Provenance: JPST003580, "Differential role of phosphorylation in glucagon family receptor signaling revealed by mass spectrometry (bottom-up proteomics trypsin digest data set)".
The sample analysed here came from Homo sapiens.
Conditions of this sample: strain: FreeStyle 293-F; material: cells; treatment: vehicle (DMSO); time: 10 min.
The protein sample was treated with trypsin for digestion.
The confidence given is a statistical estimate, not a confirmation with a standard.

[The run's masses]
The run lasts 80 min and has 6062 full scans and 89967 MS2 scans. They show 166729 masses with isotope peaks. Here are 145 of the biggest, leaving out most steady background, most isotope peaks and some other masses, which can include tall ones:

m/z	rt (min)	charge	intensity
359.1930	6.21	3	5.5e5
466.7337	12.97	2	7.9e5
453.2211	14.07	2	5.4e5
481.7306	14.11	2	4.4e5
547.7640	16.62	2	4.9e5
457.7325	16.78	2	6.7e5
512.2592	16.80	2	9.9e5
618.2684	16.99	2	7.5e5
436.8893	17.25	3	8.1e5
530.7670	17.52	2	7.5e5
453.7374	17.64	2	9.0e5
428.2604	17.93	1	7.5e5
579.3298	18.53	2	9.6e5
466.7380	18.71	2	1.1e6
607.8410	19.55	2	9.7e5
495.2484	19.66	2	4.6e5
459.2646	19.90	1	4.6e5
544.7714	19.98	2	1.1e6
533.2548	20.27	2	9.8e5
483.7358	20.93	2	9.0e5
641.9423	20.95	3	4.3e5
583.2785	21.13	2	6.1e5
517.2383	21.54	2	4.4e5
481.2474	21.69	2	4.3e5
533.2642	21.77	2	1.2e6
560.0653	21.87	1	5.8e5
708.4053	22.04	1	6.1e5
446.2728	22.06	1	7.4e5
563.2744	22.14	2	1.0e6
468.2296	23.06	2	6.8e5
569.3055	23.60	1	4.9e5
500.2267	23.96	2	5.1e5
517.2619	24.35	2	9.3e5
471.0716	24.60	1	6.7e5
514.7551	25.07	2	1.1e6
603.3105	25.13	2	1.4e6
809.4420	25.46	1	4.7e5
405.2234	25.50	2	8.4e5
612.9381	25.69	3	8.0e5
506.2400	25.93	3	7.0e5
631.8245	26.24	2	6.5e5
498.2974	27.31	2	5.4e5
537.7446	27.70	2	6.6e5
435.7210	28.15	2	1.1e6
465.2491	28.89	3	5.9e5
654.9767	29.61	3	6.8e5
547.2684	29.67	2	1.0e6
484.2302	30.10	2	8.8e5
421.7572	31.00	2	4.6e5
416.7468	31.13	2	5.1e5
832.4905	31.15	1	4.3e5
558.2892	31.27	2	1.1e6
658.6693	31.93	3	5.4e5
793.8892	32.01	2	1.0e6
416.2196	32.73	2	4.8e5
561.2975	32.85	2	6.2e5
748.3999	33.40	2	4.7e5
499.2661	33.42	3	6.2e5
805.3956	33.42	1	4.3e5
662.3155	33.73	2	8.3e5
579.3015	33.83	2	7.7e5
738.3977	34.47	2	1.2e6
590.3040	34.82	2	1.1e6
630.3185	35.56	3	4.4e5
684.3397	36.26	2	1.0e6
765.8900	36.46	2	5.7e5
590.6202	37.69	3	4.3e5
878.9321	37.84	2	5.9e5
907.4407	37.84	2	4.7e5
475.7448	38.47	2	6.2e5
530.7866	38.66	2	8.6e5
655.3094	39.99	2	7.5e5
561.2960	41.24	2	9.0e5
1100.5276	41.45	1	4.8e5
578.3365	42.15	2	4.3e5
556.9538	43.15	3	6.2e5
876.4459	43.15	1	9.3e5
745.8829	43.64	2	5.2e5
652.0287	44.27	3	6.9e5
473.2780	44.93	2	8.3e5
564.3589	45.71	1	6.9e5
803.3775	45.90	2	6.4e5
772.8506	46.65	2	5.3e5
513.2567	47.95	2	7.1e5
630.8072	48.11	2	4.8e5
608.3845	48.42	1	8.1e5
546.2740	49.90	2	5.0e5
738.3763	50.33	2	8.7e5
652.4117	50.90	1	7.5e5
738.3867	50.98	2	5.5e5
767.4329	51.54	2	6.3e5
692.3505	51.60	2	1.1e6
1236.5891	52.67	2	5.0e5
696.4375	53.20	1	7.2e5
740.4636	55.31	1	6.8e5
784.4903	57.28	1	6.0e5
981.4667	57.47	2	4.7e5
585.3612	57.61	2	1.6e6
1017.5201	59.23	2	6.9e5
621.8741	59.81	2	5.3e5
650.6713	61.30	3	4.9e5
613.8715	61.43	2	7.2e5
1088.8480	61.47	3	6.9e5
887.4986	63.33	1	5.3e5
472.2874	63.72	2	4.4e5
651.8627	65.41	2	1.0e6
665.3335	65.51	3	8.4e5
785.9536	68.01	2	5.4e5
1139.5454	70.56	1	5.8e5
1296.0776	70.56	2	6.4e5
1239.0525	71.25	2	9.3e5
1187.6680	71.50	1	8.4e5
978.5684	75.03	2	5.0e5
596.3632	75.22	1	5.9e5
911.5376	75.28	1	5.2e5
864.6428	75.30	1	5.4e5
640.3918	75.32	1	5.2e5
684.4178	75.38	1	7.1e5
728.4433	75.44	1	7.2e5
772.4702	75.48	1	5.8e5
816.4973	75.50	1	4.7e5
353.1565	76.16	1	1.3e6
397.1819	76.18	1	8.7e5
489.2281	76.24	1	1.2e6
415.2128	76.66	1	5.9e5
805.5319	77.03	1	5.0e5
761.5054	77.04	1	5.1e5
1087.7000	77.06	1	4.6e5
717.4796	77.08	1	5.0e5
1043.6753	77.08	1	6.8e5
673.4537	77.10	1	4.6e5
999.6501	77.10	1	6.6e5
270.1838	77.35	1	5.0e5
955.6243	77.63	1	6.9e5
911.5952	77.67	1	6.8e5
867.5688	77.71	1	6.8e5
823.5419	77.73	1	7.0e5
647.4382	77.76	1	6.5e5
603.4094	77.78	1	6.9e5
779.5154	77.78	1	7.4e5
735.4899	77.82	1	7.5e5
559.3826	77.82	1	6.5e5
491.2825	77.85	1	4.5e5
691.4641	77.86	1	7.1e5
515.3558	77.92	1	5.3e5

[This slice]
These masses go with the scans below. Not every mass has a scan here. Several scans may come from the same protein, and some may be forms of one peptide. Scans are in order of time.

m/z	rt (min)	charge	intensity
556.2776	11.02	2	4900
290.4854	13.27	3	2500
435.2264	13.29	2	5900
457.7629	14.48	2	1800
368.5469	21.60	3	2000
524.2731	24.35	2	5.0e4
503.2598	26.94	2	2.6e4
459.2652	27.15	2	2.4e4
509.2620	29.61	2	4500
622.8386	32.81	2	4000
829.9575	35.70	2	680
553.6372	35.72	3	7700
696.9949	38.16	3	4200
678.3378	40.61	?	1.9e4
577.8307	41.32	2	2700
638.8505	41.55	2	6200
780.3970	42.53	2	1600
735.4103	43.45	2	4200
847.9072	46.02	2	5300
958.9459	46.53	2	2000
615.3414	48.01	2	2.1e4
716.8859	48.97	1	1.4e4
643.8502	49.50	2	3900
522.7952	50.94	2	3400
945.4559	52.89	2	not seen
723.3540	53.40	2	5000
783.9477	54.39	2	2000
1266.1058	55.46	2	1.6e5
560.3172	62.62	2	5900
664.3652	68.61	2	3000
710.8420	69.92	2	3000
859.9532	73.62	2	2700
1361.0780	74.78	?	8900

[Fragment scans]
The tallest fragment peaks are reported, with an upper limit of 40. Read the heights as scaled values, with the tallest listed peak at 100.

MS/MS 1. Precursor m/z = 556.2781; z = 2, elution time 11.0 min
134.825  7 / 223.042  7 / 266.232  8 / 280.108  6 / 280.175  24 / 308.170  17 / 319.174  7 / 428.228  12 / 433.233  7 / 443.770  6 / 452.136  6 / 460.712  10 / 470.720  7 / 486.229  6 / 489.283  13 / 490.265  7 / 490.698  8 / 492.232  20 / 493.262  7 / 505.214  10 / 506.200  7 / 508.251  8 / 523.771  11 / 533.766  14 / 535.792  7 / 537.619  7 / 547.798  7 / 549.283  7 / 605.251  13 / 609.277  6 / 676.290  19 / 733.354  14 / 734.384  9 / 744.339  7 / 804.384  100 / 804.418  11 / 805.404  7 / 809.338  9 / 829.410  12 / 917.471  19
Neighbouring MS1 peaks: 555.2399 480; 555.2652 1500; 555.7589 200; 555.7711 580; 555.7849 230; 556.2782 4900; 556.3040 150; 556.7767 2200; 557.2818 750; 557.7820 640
Ion assignments:
mz,ion
489.28,y4+
809.34,b8+
Suggested sequence: ALHDEGADRK, probability 60%
From: Homeobox protein Hox-A6 (HOXA6, P31267), if the peptide is right

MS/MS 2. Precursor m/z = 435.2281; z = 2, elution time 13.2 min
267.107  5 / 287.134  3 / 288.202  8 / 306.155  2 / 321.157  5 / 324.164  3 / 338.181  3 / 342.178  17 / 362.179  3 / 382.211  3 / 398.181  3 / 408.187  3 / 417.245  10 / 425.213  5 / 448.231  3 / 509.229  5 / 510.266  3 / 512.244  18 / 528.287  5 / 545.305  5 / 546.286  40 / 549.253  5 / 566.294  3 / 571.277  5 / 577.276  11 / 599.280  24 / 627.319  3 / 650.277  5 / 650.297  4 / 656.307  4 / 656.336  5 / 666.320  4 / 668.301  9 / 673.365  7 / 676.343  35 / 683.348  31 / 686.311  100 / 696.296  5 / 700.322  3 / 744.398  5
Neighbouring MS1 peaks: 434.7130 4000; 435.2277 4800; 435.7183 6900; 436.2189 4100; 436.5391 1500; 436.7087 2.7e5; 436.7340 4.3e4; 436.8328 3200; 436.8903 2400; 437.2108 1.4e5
Ion assignments:
mz,ion
287.13,y2-NH3+
306.16,b3-H2O+
324.16,b3+
342.18,y5++
417.25,y3+
546.29,y4+
566.29,b5+
666.32,y5-NH3+
683.35,y5+
Suggested sequence: SVHELER, probability 95%
From: Myosin-14 (MYH14, Q7Z406)

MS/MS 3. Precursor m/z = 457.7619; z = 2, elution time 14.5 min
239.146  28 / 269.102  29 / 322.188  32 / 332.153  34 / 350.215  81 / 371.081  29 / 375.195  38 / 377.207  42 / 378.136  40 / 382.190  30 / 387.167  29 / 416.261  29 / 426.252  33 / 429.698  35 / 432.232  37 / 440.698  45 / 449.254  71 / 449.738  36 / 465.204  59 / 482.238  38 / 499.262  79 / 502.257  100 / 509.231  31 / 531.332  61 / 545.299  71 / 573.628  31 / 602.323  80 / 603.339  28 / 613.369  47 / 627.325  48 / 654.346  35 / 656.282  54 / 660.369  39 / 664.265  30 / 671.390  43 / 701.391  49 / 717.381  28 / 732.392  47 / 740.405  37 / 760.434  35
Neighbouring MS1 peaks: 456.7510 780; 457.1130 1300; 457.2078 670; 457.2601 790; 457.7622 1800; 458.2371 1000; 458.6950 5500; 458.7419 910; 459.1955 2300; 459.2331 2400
Ion assignments:
mz,ion
416.26,y3+
449.25,p-NH3++
482.24,b4-NH3+
499.26,b4+
602.32,y5+
627.33,b5+
701.39,y6+
740.41,b6+
Suggested sequence: (cam)-RVADQLR, probability 75%
From: Myosin-14 (MYH14, Q7Z406), if the peptide is right

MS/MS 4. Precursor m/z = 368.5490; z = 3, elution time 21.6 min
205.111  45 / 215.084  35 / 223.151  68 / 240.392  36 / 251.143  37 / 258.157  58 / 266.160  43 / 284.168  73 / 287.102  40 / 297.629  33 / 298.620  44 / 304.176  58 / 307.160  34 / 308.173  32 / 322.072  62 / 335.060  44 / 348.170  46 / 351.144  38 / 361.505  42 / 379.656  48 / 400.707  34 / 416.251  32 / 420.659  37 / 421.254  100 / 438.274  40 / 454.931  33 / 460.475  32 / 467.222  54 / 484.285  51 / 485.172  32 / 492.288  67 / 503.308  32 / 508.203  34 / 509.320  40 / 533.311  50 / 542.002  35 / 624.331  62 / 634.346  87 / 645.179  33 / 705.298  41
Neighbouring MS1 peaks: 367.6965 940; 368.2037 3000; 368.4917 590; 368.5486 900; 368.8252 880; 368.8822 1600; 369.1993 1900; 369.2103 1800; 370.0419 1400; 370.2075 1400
Ion assignments:
mz,ion
266.16,y2-H2O+
284.17,y2+
308.17,b2+
421.25,b3+
484.29,y4+
492.29,b4+
Suggested sequence: (cam)-IHLAQSLHK, probability 40%; else IH(cam)LAQSLHK, probability 10%
The doubt is over which residue is modified.
From: Exportin-2 (CSE1L, P55060), if the peptide is right

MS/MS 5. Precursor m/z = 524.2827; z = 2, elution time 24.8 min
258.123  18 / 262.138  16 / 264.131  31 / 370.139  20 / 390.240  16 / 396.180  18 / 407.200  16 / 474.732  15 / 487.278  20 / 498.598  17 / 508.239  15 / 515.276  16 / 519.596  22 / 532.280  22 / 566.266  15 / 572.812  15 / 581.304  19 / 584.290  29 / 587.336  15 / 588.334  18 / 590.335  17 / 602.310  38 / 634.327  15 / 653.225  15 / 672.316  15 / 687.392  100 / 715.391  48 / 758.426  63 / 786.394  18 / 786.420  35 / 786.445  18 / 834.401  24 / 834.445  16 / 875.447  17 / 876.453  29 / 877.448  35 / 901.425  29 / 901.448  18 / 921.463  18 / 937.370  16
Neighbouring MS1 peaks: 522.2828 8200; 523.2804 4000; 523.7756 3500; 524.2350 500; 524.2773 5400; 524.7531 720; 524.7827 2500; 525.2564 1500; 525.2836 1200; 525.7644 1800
Ion assignments:
mz,ion
262.14,y2+
487.28,a5+
515.28,b5+
584.29,b6-H2O+
602.31,b6+
687.39,a7+
715.39,b7+
786.42,b8+
834.45,y8+
901.45,b9+
Suggested sequence: GRPGFSIADK, probability 99%
From: Large ribosomal subunit protein uL5 (RPL11, P62913)

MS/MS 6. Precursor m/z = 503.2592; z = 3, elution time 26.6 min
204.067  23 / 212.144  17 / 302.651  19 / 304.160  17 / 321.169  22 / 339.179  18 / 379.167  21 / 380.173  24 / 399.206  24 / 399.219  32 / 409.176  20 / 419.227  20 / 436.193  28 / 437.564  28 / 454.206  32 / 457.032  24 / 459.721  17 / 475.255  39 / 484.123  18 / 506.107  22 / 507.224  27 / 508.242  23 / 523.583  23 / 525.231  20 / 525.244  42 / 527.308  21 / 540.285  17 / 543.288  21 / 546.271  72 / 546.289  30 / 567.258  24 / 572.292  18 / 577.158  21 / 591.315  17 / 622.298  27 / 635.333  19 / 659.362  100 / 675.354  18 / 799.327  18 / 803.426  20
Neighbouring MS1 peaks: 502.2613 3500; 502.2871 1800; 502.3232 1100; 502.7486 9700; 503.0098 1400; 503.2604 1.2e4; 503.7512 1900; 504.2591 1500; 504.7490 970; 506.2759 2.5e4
Ion assignments:
mz,ion
302.65,b6-H2O++
399.21,y3+
436.19,b4-H2O+
454.21,b4+
507.22,b5-H2O+
525.24,b5+
546.27,y4+
546.29,b10-H2O++
622.30,b6+
659.36,y5+
675.35,y11++
Suggested sequence: ASH(cam)TAPQVLFSHR, probability 25%; else (cam)-ASHTAPQVLFSHR, probability 10%
The doubt is over which residue is modified.
From: Actin-related protein 2/3 complex subunit 2 (ARPC2, O15144), if the peptide is right

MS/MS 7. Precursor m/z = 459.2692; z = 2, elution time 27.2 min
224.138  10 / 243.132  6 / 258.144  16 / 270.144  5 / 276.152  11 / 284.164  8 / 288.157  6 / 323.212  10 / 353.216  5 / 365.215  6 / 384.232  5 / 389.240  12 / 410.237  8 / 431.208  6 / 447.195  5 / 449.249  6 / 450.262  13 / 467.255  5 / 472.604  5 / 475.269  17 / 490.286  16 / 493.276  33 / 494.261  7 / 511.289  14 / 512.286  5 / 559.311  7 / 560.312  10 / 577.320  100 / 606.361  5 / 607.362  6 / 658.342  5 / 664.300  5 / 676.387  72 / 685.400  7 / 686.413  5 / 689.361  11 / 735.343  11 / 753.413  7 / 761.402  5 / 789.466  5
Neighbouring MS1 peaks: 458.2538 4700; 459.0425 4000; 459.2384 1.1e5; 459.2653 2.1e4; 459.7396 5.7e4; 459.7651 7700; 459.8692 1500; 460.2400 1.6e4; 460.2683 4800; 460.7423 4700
Ion assignments:
mz,ion
224.14,b2-H2O+
243.13,LE internal
258.14,y2-H2O+
270.14,VST-H2O internal
276.15,y2+
288.16,VST internal
323.21,b3-H2O+
389.24,y3+
410.24,b4-H2O+
450.26,p-H2O++
490.29,y4+
511.29,b5-H2O+
559.31,y5-H2O+
577.32,y5+
676.39,y6+
753.41,b7-H2O+
789.47,y7+
Suggested sequence: QLVSTLEK, probability 99%
From: Myosin-14 (MYH14, Q7Z406)

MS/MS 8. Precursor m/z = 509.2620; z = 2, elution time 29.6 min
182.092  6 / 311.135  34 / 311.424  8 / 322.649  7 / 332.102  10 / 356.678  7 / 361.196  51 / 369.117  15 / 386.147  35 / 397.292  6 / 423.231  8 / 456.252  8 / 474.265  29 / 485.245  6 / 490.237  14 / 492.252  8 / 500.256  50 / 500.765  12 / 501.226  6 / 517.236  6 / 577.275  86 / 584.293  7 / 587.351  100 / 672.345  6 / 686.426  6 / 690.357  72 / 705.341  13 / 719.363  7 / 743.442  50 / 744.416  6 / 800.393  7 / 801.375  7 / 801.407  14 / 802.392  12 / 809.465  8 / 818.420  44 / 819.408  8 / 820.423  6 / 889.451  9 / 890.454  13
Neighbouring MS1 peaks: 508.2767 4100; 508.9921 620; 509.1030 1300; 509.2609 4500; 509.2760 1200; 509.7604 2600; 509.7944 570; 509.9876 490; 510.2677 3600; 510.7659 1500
Ion assignments:
mz,ion
182.09,b2-H2O+
311.14,b3-NH3+
361.20,y2+
423.23,b4-H2O+
490.24,y3+
500.26,p-H2O++
577.28,y4+
672.35,y5-H2O+
690.36,y5+
800.39,y6-H2O+
801.38,y6-NH3+
818.42,y6+
889.45,y7+
Suggested sequence: QAQLSEWR, probability 99%
From: Myosin-14 (MYH14, Q7Z406)

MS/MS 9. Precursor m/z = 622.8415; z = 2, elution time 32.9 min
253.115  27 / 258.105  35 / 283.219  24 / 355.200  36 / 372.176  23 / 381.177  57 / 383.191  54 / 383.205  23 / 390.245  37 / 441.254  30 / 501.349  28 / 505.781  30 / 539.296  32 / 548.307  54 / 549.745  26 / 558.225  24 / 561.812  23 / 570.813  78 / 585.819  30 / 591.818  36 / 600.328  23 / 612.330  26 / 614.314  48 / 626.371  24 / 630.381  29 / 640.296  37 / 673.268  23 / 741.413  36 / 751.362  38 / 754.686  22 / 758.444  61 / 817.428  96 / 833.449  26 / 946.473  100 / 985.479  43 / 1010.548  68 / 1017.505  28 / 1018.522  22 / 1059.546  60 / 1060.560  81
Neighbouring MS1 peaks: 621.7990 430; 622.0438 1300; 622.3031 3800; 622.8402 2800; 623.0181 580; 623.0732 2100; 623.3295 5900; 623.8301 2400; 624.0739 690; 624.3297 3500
Ion assignments:
mz,ion
355.20,b6-H2O++
372.18,ELE internal
614.31,b5+
817.43,y7+
946.47,y8+
985.48,b8+
1059.55,y9+
Suggested sequence: K(cam)LEGELEELK, probability 50%; else (cam)-KLEGELEELK, probability 40%
The doubt is over which residue is modified.
From: Myosin-14 (MYH14, Q7Z406)

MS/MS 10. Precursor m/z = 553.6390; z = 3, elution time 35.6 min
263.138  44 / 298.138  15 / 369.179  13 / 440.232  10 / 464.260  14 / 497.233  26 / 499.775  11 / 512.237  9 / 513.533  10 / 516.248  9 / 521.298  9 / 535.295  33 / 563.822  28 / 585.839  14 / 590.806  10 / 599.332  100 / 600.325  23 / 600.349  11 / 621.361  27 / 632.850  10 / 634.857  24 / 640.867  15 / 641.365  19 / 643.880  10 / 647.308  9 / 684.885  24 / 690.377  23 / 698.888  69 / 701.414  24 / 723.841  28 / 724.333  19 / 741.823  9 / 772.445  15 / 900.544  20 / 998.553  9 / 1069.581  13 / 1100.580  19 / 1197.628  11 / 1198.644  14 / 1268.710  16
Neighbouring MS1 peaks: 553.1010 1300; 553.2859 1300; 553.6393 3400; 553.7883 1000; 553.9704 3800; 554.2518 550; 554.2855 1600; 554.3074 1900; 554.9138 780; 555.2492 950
Ion assignments:
mz,ion
263.14,y2+
298.14,PEA internal
369.18,PEAA internal
497.23,PEAAQ internal
516.25,y5-NH3+
563.82,b11++
599.33,b12++
634.86,b13++
690.38,b14-NH3++
698.89,b14++
900.54,b9+
1268.71,b13+
Suggested sequence: KAPPRPGPVPEAAQPF, probability 90%
From: Myosin-14 (MYH14, Q7Z406)

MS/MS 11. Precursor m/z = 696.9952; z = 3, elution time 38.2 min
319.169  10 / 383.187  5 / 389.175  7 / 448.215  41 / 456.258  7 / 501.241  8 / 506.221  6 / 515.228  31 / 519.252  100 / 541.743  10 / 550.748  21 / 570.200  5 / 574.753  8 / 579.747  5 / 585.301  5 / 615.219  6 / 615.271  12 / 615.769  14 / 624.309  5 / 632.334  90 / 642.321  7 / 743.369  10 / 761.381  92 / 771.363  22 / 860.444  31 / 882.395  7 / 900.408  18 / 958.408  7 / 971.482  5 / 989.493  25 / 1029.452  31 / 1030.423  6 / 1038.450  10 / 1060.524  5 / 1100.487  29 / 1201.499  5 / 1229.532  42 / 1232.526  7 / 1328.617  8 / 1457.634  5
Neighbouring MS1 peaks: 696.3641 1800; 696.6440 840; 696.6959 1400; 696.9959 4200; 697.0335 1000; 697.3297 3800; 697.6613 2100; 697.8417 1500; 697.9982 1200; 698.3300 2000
Ion assignments:
mz,ion
319.17,y3+
448.22,y4+
456.26,b4+
501.24,y5-H2O+
506.22,b9-H2O++
515.23,b9++
519.25,y5+
541.74,b10-H2O++
550.75,b10++
585.30,b5+
615.27,b11++
615.77,b11++ M+1
624.31,b6-H2O+
632.33,y6+
642.32,b6+
743.37,y7-H2O+
761.38,y7+
771.36,b7+
860.44,y8+
882.40,b8-H2O+
900.41,b8+
971.48,y9-H2O+
989.49,y9+
1029.45,b9+
1060.52,y10+
1100.49,b10+
1229.53,b11+
1457.63,b13+
Suggested sequence: ALRDEGEEEAEVELAESGR, probability 99%
From: Myosin-14 (MYH14, Q7Z406)

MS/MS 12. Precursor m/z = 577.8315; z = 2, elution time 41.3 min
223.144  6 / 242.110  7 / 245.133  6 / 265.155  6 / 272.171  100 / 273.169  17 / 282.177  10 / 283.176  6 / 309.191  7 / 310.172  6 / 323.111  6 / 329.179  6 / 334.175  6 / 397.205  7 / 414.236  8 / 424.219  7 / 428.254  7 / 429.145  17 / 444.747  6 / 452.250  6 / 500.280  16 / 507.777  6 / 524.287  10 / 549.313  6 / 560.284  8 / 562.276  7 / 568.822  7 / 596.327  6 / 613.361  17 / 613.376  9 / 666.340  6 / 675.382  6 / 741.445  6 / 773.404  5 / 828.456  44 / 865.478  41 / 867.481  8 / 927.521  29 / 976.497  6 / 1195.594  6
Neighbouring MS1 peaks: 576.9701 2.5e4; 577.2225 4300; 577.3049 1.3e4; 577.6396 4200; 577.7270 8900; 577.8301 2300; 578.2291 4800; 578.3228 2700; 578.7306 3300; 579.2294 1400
Ion assignments:
mz,ion
272.17,y2+
309.19,b3-H2O+
310.17,b3-NH3+
329.18,SQL internal
397.21,b4-NH3+
414.24,b4+
500.28,y4+
524.29,b5-H2O+
568.82,p-H2O++
613.36,y5+
828.46,y7+
865.48,b8-H2O+
927.52,y8+
Suggested sequence: QVVSQLLDPR, probability 99%
From: Importin-9 (IPO9, Q96P70)

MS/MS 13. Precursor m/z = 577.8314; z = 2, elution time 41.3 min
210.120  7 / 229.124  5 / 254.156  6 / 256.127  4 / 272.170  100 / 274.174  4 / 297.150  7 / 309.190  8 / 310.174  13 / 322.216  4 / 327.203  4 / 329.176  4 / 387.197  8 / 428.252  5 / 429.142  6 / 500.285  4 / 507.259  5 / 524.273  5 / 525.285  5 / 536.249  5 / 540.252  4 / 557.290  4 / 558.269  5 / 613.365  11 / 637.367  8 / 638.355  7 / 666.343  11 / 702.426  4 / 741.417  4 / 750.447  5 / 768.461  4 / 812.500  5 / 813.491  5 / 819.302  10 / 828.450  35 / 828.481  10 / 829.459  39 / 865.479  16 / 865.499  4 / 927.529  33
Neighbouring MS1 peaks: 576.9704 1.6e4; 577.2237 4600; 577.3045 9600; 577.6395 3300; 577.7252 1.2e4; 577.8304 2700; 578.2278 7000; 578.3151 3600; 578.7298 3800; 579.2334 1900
The same precursor as scan 12 and at about the same time. Shared peaks include that scan's y2+, y4+, y5+, y7+ and y8+.
Ion assignments:
mz,ion
210.12,b2-H2O+
272.17,y2+
309.19,b3-H2O+
310.17,b3-NH3+
327.20,b3+
387.20,y3+
428.25,VSQL internal
500.29,y4+
524.27,b5-H2O+
613.37,y5+
637.37,b6-H2O+
638.36,b6-NH3+
741.42,y6+
750.45,b7-H2O+
768.46,b7+
828.45,y7+
865.48,b8-H2O+
927.53,y8+
Suggested sequence: QVVSQLLDPR, probability 99%
From: Importin-9 (IPO9, Q96P70)

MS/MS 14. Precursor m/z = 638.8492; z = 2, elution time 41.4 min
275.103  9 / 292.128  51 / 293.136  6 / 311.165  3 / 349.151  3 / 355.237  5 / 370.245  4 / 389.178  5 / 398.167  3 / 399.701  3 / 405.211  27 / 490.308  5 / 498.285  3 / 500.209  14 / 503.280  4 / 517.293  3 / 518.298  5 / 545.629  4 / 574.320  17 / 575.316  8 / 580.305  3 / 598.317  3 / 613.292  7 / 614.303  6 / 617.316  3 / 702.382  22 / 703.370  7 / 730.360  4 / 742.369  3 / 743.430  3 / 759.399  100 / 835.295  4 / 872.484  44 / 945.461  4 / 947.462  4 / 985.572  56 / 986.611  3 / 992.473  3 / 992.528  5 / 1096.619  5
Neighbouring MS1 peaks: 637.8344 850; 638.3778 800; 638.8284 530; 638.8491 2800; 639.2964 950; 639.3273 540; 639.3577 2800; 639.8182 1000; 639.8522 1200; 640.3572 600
Ion assignments:
mz,ion
275.10,b2-NH3+
292.13,b2+
355.24,QLL internal
370.25,y3-H2O+
405.21,b3+
517.29,y4+
518.30,b4+
574.32,y5+
575.32,b5+
702.38,y7+
703.37,b7+
742.37,y8-NH3+
759.40,y8+
872.48,y9+
985.57,y10+
1096.62,y11-NH3+
Suggested sequence: YQLLGGAGEQLK, probability 99%
From: Myosin-14 (MYH14, Q7Z406)

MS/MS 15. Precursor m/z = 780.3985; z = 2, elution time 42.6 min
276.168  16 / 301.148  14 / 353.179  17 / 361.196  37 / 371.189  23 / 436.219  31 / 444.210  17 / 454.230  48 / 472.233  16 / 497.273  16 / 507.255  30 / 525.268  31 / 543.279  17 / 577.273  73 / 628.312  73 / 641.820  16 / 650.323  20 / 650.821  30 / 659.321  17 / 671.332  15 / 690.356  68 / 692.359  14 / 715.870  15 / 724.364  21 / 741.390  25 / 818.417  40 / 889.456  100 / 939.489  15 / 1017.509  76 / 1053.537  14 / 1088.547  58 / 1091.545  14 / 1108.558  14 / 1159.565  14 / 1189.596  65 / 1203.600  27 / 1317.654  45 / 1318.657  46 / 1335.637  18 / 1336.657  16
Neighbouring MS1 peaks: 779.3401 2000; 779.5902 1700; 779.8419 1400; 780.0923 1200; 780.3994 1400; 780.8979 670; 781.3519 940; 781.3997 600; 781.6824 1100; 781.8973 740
Against scan 8, this peptide measures about 542.27 Da heavier. Recurring here: scan 8's y2+, y4+, y5+, y6+ and y7+.
Ion assignments:
mz,ion
301.15,QTA internal
353.18,b3-H2O+
361.20,y2+
371.19,b3+
436.22,y7-H2O++
454.23,b4-H2O+
472.23,b4+
525.27,b5-H2O+
543.28,b5+
577.27,y4+
650.32,y11-H2O++
650.82,y11-NH3++
659.32,y11++
671.33,b6+
690.36,y5+
715.87,y12++
724.36,b7-H2O+
818.42,y6+
889.46,y7+
1017.51,y8+
1053.54,b10-NH3+
1088.55,y9+
1189.60,y10+
1317.65,y11+
1318.66,y11+ M+1
Suggested sequence: ELQTAQAQLSEWR, probability 99%
From: Myosin-14 (MYH14, Q7Z406)

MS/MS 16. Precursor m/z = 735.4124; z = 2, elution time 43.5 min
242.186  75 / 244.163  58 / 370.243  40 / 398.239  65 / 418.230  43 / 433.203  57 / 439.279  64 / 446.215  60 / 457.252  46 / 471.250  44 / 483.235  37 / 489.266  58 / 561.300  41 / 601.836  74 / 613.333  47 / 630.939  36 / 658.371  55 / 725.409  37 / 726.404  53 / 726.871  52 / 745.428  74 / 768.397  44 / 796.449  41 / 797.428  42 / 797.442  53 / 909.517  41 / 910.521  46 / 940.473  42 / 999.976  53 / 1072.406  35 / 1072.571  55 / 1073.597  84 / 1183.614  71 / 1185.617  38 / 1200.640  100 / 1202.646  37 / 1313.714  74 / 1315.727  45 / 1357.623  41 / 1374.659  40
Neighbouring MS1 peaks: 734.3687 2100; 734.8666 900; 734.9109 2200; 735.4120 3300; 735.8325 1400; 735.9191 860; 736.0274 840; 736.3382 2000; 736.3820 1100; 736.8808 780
Ion assignments:
mz,ion
242.19,a2+
244.16,y2+
370.24,a3+
398.24,b3+
418.23,y4+
471.25,y5-H2O+
489.27,y5+
561.30,b4+
726.40,p-H2O++
745.43,b6+
909.52,y9+
910.52,y9+ M+1
1072.57,y10+
1183.61,y11-NH3+
1200.64,y11+
1313.71,y12+
Suggested sequence: (cam)-VIQYLAHVASSPK, probability 90%
From: Myosin-14 (MYH14, Q7Z406)

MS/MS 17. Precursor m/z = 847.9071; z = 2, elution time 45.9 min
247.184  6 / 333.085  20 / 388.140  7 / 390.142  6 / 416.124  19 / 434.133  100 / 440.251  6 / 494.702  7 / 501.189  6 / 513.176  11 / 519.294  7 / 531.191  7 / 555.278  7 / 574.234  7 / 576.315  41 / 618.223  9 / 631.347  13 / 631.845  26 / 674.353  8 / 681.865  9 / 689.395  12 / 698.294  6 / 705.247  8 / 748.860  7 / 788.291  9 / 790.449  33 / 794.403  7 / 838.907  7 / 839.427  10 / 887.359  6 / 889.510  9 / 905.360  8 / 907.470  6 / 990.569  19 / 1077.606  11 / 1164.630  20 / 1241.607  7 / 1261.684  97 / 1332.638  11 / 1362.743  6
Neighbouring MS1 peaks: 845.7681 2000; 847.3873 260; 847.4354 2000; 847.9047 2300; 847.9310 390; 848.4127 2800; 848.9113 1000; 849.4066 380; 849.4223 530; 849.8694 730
Ion assignments:
mz,ion
333.09,b3+
416.12,b4-H2O+
434.13,b4+
513.18,b5-H2O+
519.29,y4+
531.19,b5+
576.32,y5+
618.22,b6+
631.35,y12++
681.87,y13++
689.40,y6+
705.25,b7+
788.29,b8-H2O+
790.45,y7+
838.91,p-H2O++
887.36,b9-H2O+
889.51,y8+
905.36,b9+
990.57,y9+
1077.61,y10+
1164.63,y11+
1261.68,y12+
1362.74,y13+
Suggested sequence: C(cam)GDTPSSTVTLGC(cam)LVK, probability 99%

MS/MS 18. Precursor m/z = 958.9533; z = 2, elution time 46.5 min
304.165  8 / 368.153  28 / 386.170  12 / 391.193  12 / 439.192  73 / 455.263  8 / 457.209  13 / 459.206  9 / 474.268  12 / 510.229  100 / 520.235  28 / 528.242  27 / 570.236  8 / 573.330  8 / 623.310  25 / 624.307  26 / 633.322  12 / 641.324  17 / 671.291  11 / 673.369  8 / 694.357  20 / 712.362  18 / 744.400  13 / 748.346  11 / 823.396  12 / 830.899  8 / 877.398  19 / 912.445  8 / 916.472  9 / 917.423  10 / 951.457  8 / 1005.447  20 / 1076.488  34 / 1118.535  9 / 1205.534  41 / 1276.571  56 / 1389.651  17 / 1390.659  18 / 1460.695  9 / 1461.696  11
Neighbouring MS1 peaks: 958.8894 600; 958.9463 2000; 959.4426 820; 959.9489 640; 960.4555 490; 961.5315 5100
Ion assignments:
mz,ion
304.17,y2+
368.15,b3-H2O+
386.17,b3+
391.19,y3+
439.19,b4-H2O+
457.21,b4+
459.21,LESE internal
510.23,b5-H2O+
520.24,y4+
528.24,b5+
623.31,b6-H2O+
624.31,b6-NH3+
633.32,y5+
641.32,b6+
694.36,b7-H2O+
712.36,b7+
748.35,y6+
823.40,b8-H2O+
877.40,y7+
912.45,b9+
1005.45,y8+
1076.49,y9+
1205.53,y10+
1276.57,y11+
1389.65,y12+
1390.66,y12+ M+1
1460.70,y13+
1461.70,y13+ M+1
Suggested sequence: (cam)-EAQAALAEAQEDLESER, probability 45%; else E(cam)AQAALAEAQEDLESER, probability 15%
The doubt is over which residue is modified.
From: Myosin-14 (MYH14, Q7Z406), if the peptide is right

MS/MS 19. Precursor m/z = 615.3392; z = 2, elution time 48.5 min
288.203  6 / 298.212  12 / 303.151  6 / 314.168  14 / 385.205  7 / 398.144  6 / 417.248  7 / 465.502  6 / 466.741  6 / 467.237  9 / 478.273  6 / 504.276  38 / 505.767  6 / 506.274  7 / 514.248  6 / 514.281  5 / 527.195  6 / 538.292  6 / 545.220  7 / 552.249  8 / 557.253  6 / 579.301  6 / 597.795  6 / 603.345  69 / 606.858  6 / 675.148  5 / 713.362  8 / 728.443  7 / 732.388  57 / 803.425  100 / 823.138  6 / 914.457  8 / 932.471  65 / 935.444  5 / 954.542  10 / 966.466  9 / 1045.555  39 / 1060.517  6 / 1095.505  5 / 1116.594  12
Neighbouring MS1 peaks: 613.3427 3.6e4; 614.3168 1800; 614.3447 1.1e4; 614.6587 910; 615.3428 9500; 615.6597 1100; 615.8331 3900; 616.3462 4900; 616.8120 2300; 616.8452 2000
Ion assignments:
mz,ion
288.20,y2+
298.21,b3+
314.17,ALE internal
385.21,ALEA internal
417.25,y3+
466.74,y8++
504.28,y4+
514.28,y9-H2O++
603.35,y5+
732.39,y6+
803.43,y7+
914.46,y8-H2O+
932.47,y8+
1045.56,y9+
1116.59,y10+
Suggested sequence: LALEAEVSELR, probability 99%
From: Myosin-14 (MYH14, Q7Z406)

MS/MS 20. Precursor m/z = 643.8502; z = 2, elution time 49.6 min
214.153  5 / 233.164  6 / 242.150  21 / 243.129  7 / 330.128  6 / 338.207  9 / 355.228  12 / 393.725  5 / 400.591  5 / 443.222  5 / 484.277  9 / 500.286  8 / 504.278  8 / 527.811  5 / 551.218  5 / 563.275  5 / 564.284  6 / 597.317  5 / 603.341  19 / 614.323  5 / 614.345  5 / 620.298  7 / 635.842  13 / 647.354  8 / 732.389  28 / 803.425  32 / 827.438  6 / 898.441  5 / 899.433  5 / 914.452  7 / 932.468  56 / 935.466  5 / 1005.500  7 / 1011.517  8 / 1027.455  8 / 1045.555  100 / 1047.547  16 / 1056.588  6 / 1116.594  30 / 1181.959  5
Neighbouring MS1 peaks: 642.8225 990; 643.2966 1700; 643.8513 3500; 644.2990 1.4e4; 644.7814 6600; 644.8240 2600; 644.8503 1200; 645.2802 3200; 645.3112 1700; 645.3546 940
Against scan 19, this peptide measures about 57.02 Da heavier. The peaks in common include that scan's y4+, y5+, y6+, y7+, y8+, y9+ and y10+.
Ion assignments:
mz,ion
214.15,a2+
242.15,b2+
330.13,EAE internal
484.28,b4+
504.28,y4+
603.34,y5+
732.39,y6+
803.43,y7+
914.45,y8-H2O+
932.47,y8+
1045.56,y9+
1116.59,y10+
Suggested sequence: (cam)-LALEAEVSELR, probability 85%
From: Myosin-14 (MYH14, Q7Z406)

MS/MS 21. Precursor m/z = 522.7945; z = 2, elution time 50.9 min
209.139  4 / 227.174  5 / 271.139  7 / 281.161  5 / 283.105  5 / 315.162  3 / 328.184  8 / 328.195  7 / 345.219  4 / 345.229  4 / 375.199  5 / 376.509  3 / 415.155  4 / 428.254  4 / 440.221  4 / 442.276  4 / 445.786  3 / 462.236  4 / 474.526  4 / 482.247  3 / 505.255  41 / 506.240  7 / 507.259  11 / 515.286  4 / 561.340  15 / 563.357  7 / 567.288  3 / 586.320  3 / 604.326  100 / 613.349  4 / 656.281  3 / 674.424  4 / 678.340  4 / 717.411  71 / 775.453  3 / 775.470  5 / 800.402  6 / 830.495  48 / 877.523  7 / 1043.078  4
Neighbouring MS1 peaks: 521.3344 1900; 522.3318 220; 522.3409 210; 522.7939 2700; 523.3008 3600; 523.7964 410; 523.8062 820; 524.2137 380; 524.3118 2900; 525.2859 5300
Ion assignments:
mz,ion
328.18,b3+
328.20,y3-NH3+
345.23,y3+
505.26,y4+
604.33,y5+
717.41,y6+
830.50,y7+
Suggested sequence: DVLLVC(cam)IGR, probability 99%
From: Dihydrolipoyl dehydrogenase, mitochondrial (DLD, P09622)

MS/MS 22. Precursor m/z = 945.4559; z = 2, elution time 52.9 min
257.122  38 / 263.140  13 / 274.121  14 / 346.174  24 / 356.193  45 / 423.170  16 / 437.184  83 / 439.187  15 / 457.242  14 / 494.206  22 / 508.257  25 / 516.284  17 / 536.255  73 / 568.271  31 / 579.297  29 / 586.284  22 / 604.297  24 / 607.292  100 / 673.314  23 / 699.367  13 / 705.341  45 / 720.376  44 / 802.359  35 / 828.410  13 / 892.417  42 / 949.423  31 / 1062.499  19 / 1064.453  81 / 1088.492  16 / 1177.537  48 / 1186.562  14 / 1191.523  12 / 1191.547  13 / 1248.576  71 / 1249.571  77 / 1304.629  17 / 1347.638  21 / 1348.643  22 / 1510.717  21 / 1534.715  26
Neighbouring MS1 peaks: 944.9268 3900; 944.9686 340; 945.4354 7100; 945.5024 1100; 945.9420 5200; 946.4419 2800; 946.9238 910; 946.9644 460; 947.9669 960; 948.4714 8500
Ion assignments:
mz,ion
257.12,b2+
356.19,b3+
457.24,b4+
568.27,b5-H2O+
586.28,b5+
604.30,y6+
699.37,b6+
705.34,y7+
828.41,b7+
1062.50,y10+
1191.55,y11+
1304.63,y12+
1534.72,y14+
Suggested sequence: (cam)-AQVTELEDELTAAEDAK, probability 75%
From: Myosin-14 (MYH14, Q7Z406), if the peptide is right

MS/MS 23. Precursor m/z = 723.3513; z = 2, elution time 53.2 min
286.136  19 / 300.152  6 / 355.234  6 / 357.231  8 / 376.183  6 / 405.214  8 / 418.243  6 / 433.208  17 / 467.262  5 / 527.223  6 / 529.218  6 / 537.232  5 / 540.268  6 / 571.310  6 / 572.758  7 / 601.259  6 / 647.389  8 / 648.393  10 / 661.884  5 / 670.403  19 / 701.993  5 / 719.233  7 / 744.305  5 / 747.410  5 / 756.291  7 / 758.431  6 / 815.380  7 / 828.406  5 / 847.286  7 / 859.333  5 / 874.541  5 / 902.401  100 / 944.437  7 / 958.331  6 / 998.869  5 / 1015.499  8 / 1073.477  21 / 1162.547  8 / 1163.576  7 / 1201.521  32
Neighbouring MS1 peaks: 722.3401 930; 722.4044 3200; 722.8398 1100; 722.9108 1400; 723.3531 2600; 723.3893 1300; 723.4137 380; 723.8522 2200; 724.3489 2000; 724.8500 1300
Ion assignments:
mz,ion
355.23,b3+
571.31,b5+
815.38,b7+
944.44,b8+
1073.48,b9+
1201.52,b11+
Suggested sequence: LLQTDDEEEAGLL, probability 99%
From: Exportin-2 (CSE1L, P55060)

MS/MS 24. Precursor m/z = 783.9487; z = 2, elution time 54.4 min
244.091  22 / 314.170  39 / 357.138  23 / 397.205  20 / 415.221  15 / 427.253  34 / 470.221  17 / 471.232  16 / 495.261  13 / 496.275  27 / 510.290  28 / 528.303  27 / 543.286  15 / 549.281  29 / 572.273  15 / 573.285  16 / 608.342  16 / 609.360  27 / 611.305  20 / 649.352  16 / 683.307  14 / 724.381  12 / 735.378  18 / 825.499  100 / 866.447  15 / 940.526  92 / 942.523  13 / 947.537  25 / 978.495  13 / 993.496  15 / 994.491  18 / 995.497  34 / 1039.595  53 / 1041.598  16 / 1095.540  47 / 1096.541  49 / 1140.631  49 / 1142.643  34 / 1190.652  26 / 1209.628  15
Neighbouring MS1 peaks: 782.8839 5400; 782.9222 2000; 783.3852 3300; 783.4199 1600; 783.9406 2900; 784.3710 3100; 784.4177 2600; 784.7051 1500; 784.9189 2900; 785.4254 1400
Ion assignments:
mz,ion
314.17,b3+
415.22,AELT internal
427.25,b4+
510.29,b5-H2O+
528.30,b5+
609.36,b6-H2O+
724.38,b7-H2O+
825.50,y8+
940.53,y9+
1039.60,y10+
1140.63,y11+
1190.65,b12-H2O+
Suggested sequence: LAELTVDPQGALAIR, probability 90%
From: Importin-9 (IPO9, Q96P70)

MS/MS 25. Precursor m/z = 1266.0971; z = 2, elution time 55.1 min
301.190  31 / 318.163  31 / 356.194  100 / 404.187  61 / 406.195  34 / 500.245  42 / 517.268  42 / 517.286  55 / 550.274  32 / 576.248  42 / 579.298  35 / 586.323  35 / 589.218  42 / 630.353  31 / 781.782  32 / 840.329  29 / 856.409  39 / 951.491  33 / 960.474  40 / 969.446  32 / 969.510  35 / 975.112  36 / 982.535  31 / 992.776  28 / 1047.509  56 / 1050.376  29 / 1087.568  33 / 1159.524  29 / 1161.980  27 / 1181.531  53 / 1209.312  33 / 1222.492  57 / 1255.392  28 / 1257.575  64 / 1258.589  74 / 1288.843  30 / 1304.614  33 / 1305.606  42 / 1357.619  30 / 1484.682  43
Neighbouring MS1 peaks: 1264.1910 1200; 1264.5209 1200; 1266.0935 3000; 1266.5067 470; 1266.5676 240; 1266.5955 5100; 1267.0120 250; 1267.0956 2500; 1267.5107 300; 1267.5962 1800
Ion assignments:
mz,ion
356.19,b3+
404.19,y3+
500.25,y4-NH3+
517.27,y4+
630.35,y5+
856.41,b7+
951.49,b8-H2O+
960.47,y8+
1047.51,y9+
1257.58,p-NH3++
1304.61,y11+
1305.61,y11+ M+1
1484.68,b12+
Suggested sequence: (cam)-LGQLEEELEEEQSNSELLNDR, probability 35%
From: Myosin-14 (MYH14, Q7Z406), if the peptide is right

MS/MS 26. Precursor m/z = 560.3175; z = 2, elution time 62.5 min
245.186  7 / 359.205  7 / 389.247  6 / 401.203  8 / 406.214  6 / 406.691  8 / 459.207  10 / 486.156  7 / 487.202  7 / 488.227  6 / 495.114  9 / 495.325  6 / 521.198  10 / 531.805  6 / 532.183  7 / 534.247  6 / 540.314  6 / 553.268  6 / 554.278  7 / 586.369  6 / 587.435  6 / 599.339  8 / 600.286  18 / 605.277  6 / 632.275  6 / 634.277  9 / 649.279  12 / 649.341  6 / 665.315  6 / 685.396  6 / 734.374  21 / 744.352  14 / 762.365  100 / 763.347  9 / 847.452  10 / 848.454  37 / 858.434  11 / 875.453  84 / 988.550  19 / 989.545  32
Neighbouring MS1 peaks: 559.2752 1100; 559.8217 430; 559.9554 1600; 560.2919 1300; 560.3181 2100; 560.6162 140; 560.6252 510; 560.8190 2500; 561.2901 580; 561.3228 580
Ion assignments:
mz,ion
245.19,y2+
487.20,EEDL internal
534.25,b4+
649.28,b5+
734.37,a6+
744.35,b6-H2O+
762.37,b6+
847.45,a7+
858.43,b7-NH3+
875.45,b7+
988.55,b8+
Suggested sequence: KFEEDLLLL, probability 98%
From: Myosin-14 (MYH14, Q7Z406)

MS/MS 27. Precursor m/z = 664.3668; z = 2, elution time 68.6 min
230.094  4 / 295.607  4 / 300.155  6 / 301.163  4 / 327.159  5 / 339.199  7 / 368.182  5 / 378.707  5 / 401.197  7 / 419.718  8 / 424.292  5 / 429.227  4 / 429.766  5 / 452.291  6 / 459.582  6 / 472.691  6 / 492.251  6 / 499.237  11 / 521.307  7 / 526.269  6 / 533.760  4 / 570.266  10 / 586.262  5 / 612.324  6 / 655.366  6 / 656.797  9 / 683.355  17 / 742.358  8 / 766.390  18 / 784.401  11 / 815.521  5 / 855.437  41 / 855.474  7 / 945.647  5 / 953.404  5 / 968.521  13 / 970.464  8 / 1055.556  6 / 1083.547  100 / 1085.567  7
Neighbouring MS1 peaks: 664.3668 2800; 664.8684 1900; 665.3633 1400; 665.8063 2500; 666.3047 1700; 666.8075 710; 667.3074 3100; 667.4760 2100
Ion assignments:
mz,ion
300.16,AID internal
339.20,b4+
424.29,a5+
452.29,b5+
570.27,PAGLC(cam)A internal
655.37,p-H2O++
683.36,b7+
766.39,b8-H2O+
784.40,b8+
855.44,b9+
968.52,b10+
1055.56,a11+
1083.55,b11+
Suggested sequence: IPAGLC(cam)ATAIDIL, probability 99%
From: Importin-9 (IPO9, Q96P70)

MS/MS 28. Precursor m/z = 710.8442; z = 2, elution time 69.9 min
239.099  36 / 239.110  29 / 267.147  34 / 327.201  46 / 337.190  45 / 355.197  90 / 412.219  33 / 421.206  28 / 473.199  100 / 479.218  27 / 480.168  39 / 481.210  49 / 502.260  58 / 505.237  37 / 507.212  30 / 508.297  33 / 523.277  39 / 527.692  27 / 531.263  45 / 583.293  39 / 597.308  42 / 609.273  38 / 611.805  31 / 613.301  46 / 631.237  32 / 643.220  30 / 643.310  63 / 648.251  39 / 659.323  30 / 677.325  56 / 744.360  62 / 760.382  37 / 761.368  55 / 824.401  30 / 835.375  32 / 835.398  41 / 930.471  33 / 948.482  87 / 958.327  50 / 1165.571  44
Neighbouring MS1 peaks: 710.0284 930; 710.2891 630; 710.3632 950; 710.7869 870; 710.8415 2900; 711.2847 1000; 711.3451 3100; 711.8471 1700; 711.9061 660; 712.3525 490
Ion assignments:
mz,ion
239.10,y2+
267.15,a2+
355.20,GPVT internal
473.20,y4+
481.21,b4+
643.31,y6+
659.32,b6-H2O+
677.33,b6+
744.36,y7+
835.40,b8+
930.47,b9-H2O+
948.48,b9+
Suggested sequence: FFEGPVTGIFSGY, probability 99%
From: Exportin-2 (CSE1L, P55060)

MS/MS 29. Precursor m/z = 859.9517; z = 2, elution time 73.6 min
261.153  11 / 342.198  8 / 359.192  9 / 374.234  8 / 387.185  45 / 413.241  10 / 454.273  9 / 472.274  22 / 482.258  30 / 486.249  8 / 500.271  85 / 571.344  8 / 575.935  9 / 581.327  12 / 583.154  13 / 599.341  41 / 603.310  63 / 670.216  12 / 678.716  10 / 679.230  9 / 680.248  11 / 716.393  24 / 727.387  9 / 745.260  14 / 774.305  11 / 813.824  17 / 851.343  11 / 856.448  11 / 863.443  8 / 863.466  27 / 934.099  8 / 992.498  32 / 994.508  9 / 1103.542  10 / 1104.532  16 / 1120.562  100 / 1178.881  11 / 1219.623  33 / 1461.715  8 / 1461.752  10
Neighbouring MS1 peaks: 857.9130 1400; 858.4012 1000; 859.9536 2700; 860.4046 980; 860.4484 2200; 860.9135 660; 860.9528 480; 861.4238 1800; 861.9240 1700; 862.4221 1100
Ion assignments:
mz,ion
261.15,y2+
359.19,a4+
374.23,y3+
387.19,b4+
413.24,AVEL internal
472.27,a5+
482.26,b5-H2O+
500.27,b5+
571.34,a6+
581.33,b6-H2O+
599.34,b6+
603.31,y5+
716.39,y6+
727.39,b7+
856.45,b8+
863.47,y7+
992.50,y8+
1103.54,y9-NH3+
1120.56,y9+
1219.62,y10+
1461.75,y12+
Suggested sequence: SAVELVQEFLNDLNK, probability 99%
From: Protein zwilch homolog (ZWILCH, Q9H900)

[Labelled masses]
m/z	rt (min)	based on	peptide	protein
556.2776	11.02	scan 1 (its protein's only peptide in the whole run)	ALHDEGADRK (uncertain)	HOXA6, if the peptide is right (rests on one peptide)
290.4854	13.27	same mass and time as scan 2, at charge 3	SVHELER	MYH14
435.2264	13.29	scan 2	SVHELER	MYH14
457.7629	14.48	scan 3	(cam)-RVADQLR (uncertain)	MYH14, if the peptide is right
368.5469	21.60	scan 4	(cam)-IHLAQSLHK (only a guess)	CSE1L, if the peptide is right
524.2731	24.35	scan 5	GRPGFSIADK	RPL11
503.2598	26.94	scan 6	ASH(cam)TAPQVLFSHR (only a guess)	ARPC2, if the peptide is right
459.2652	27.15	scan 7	QLVSTLEK	MYH14
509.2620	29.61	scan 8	QAQLSEWR	MYH14
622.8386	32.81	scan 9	K(cam)LEGELEELK (site uncertain)	MYH14
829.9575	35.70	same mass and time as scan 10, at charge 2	KAPPRPGPVPEAAQPF	MYH14
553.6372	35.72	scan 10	KAPPRPGPVPEAAQPF	MYH14
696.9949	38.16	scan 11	ALRDEGEEEAEVELAESGR	MYH14
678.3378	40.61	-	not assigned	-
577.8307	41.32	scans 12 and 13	QVVSQLLDPR	IPO9
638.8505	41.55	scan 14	YQLLGGAGEQLK	MYH14
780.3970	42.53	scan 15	ELQTAQAQLSEWR	MYH14
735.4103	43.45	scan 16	(cam)-VIQYLAHVASSPK	MYH14
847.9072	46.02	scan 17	C(cam)GDTPSSTVTLGC(cam)LVK	-
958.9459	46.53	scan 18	(cam)-EAQAALAEAQEDLESER (only a guess)	MYH14, if the peptide is right
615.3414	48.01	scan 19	LALEAEVSELR	MYH14
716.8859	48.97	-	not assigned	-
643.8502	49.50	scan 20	(cam)-LALEAEVSELR	MYH14
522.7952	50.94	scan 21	DVLLVC(cam)IGR	DLD
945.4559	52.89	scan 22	(cam)-AQVTELEDELTAAEDAK (uncertain)	MYH14, if the peptide is right
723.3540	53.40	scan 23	LLQTDDEEEAGLL	CSE1L
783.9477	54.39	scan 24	LAELTVDPQGALAIR	IPO9
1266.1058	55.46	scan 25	(cam)-LGQLEEELEEEQSNSELLNDR (only a guess)	MYH14, if the peptide is right
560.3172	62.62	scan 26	KFEEDLLLL	MYH14
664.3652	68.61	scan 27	IPAGLC(cam)ATAIDIL	IPO9
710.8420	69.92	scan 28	FFEGPVTGIFSGY	CSE1L
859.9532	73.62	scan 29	SAVELVQEFLNDLNK	ZWILCH
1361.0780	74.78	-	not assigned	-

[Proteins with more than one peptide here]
- Scans 2, 7, 8, 9, 10, 11, 14, 15, 16, 19, 20 and 26: 11 peptides of Myosin-14 (MYH14, Q7Z406). These scans cover residues 12-27, 69-87, 211-223, 305-316, 999-1007, 1244-1254, 1382-1394, 1458-1465, 1543-1549 and 1638-1647 of its 1995 residues. Scans 3, 18, 22 and 25 may belong here too.
- Scans 12, 13, 24 and 27: 3 peptides of Importin-9 (IPO9, Q96P70). These scans cover residues 60-74, 662-674 and 745-754 of its 1041 residues.
- Scans 23 and 28: 2 peptides of Exportin-2 (CSE1L, P55060). These scans cover residues 252-264 and 396-408 of its 971 residues. Scan 4 may belong here too.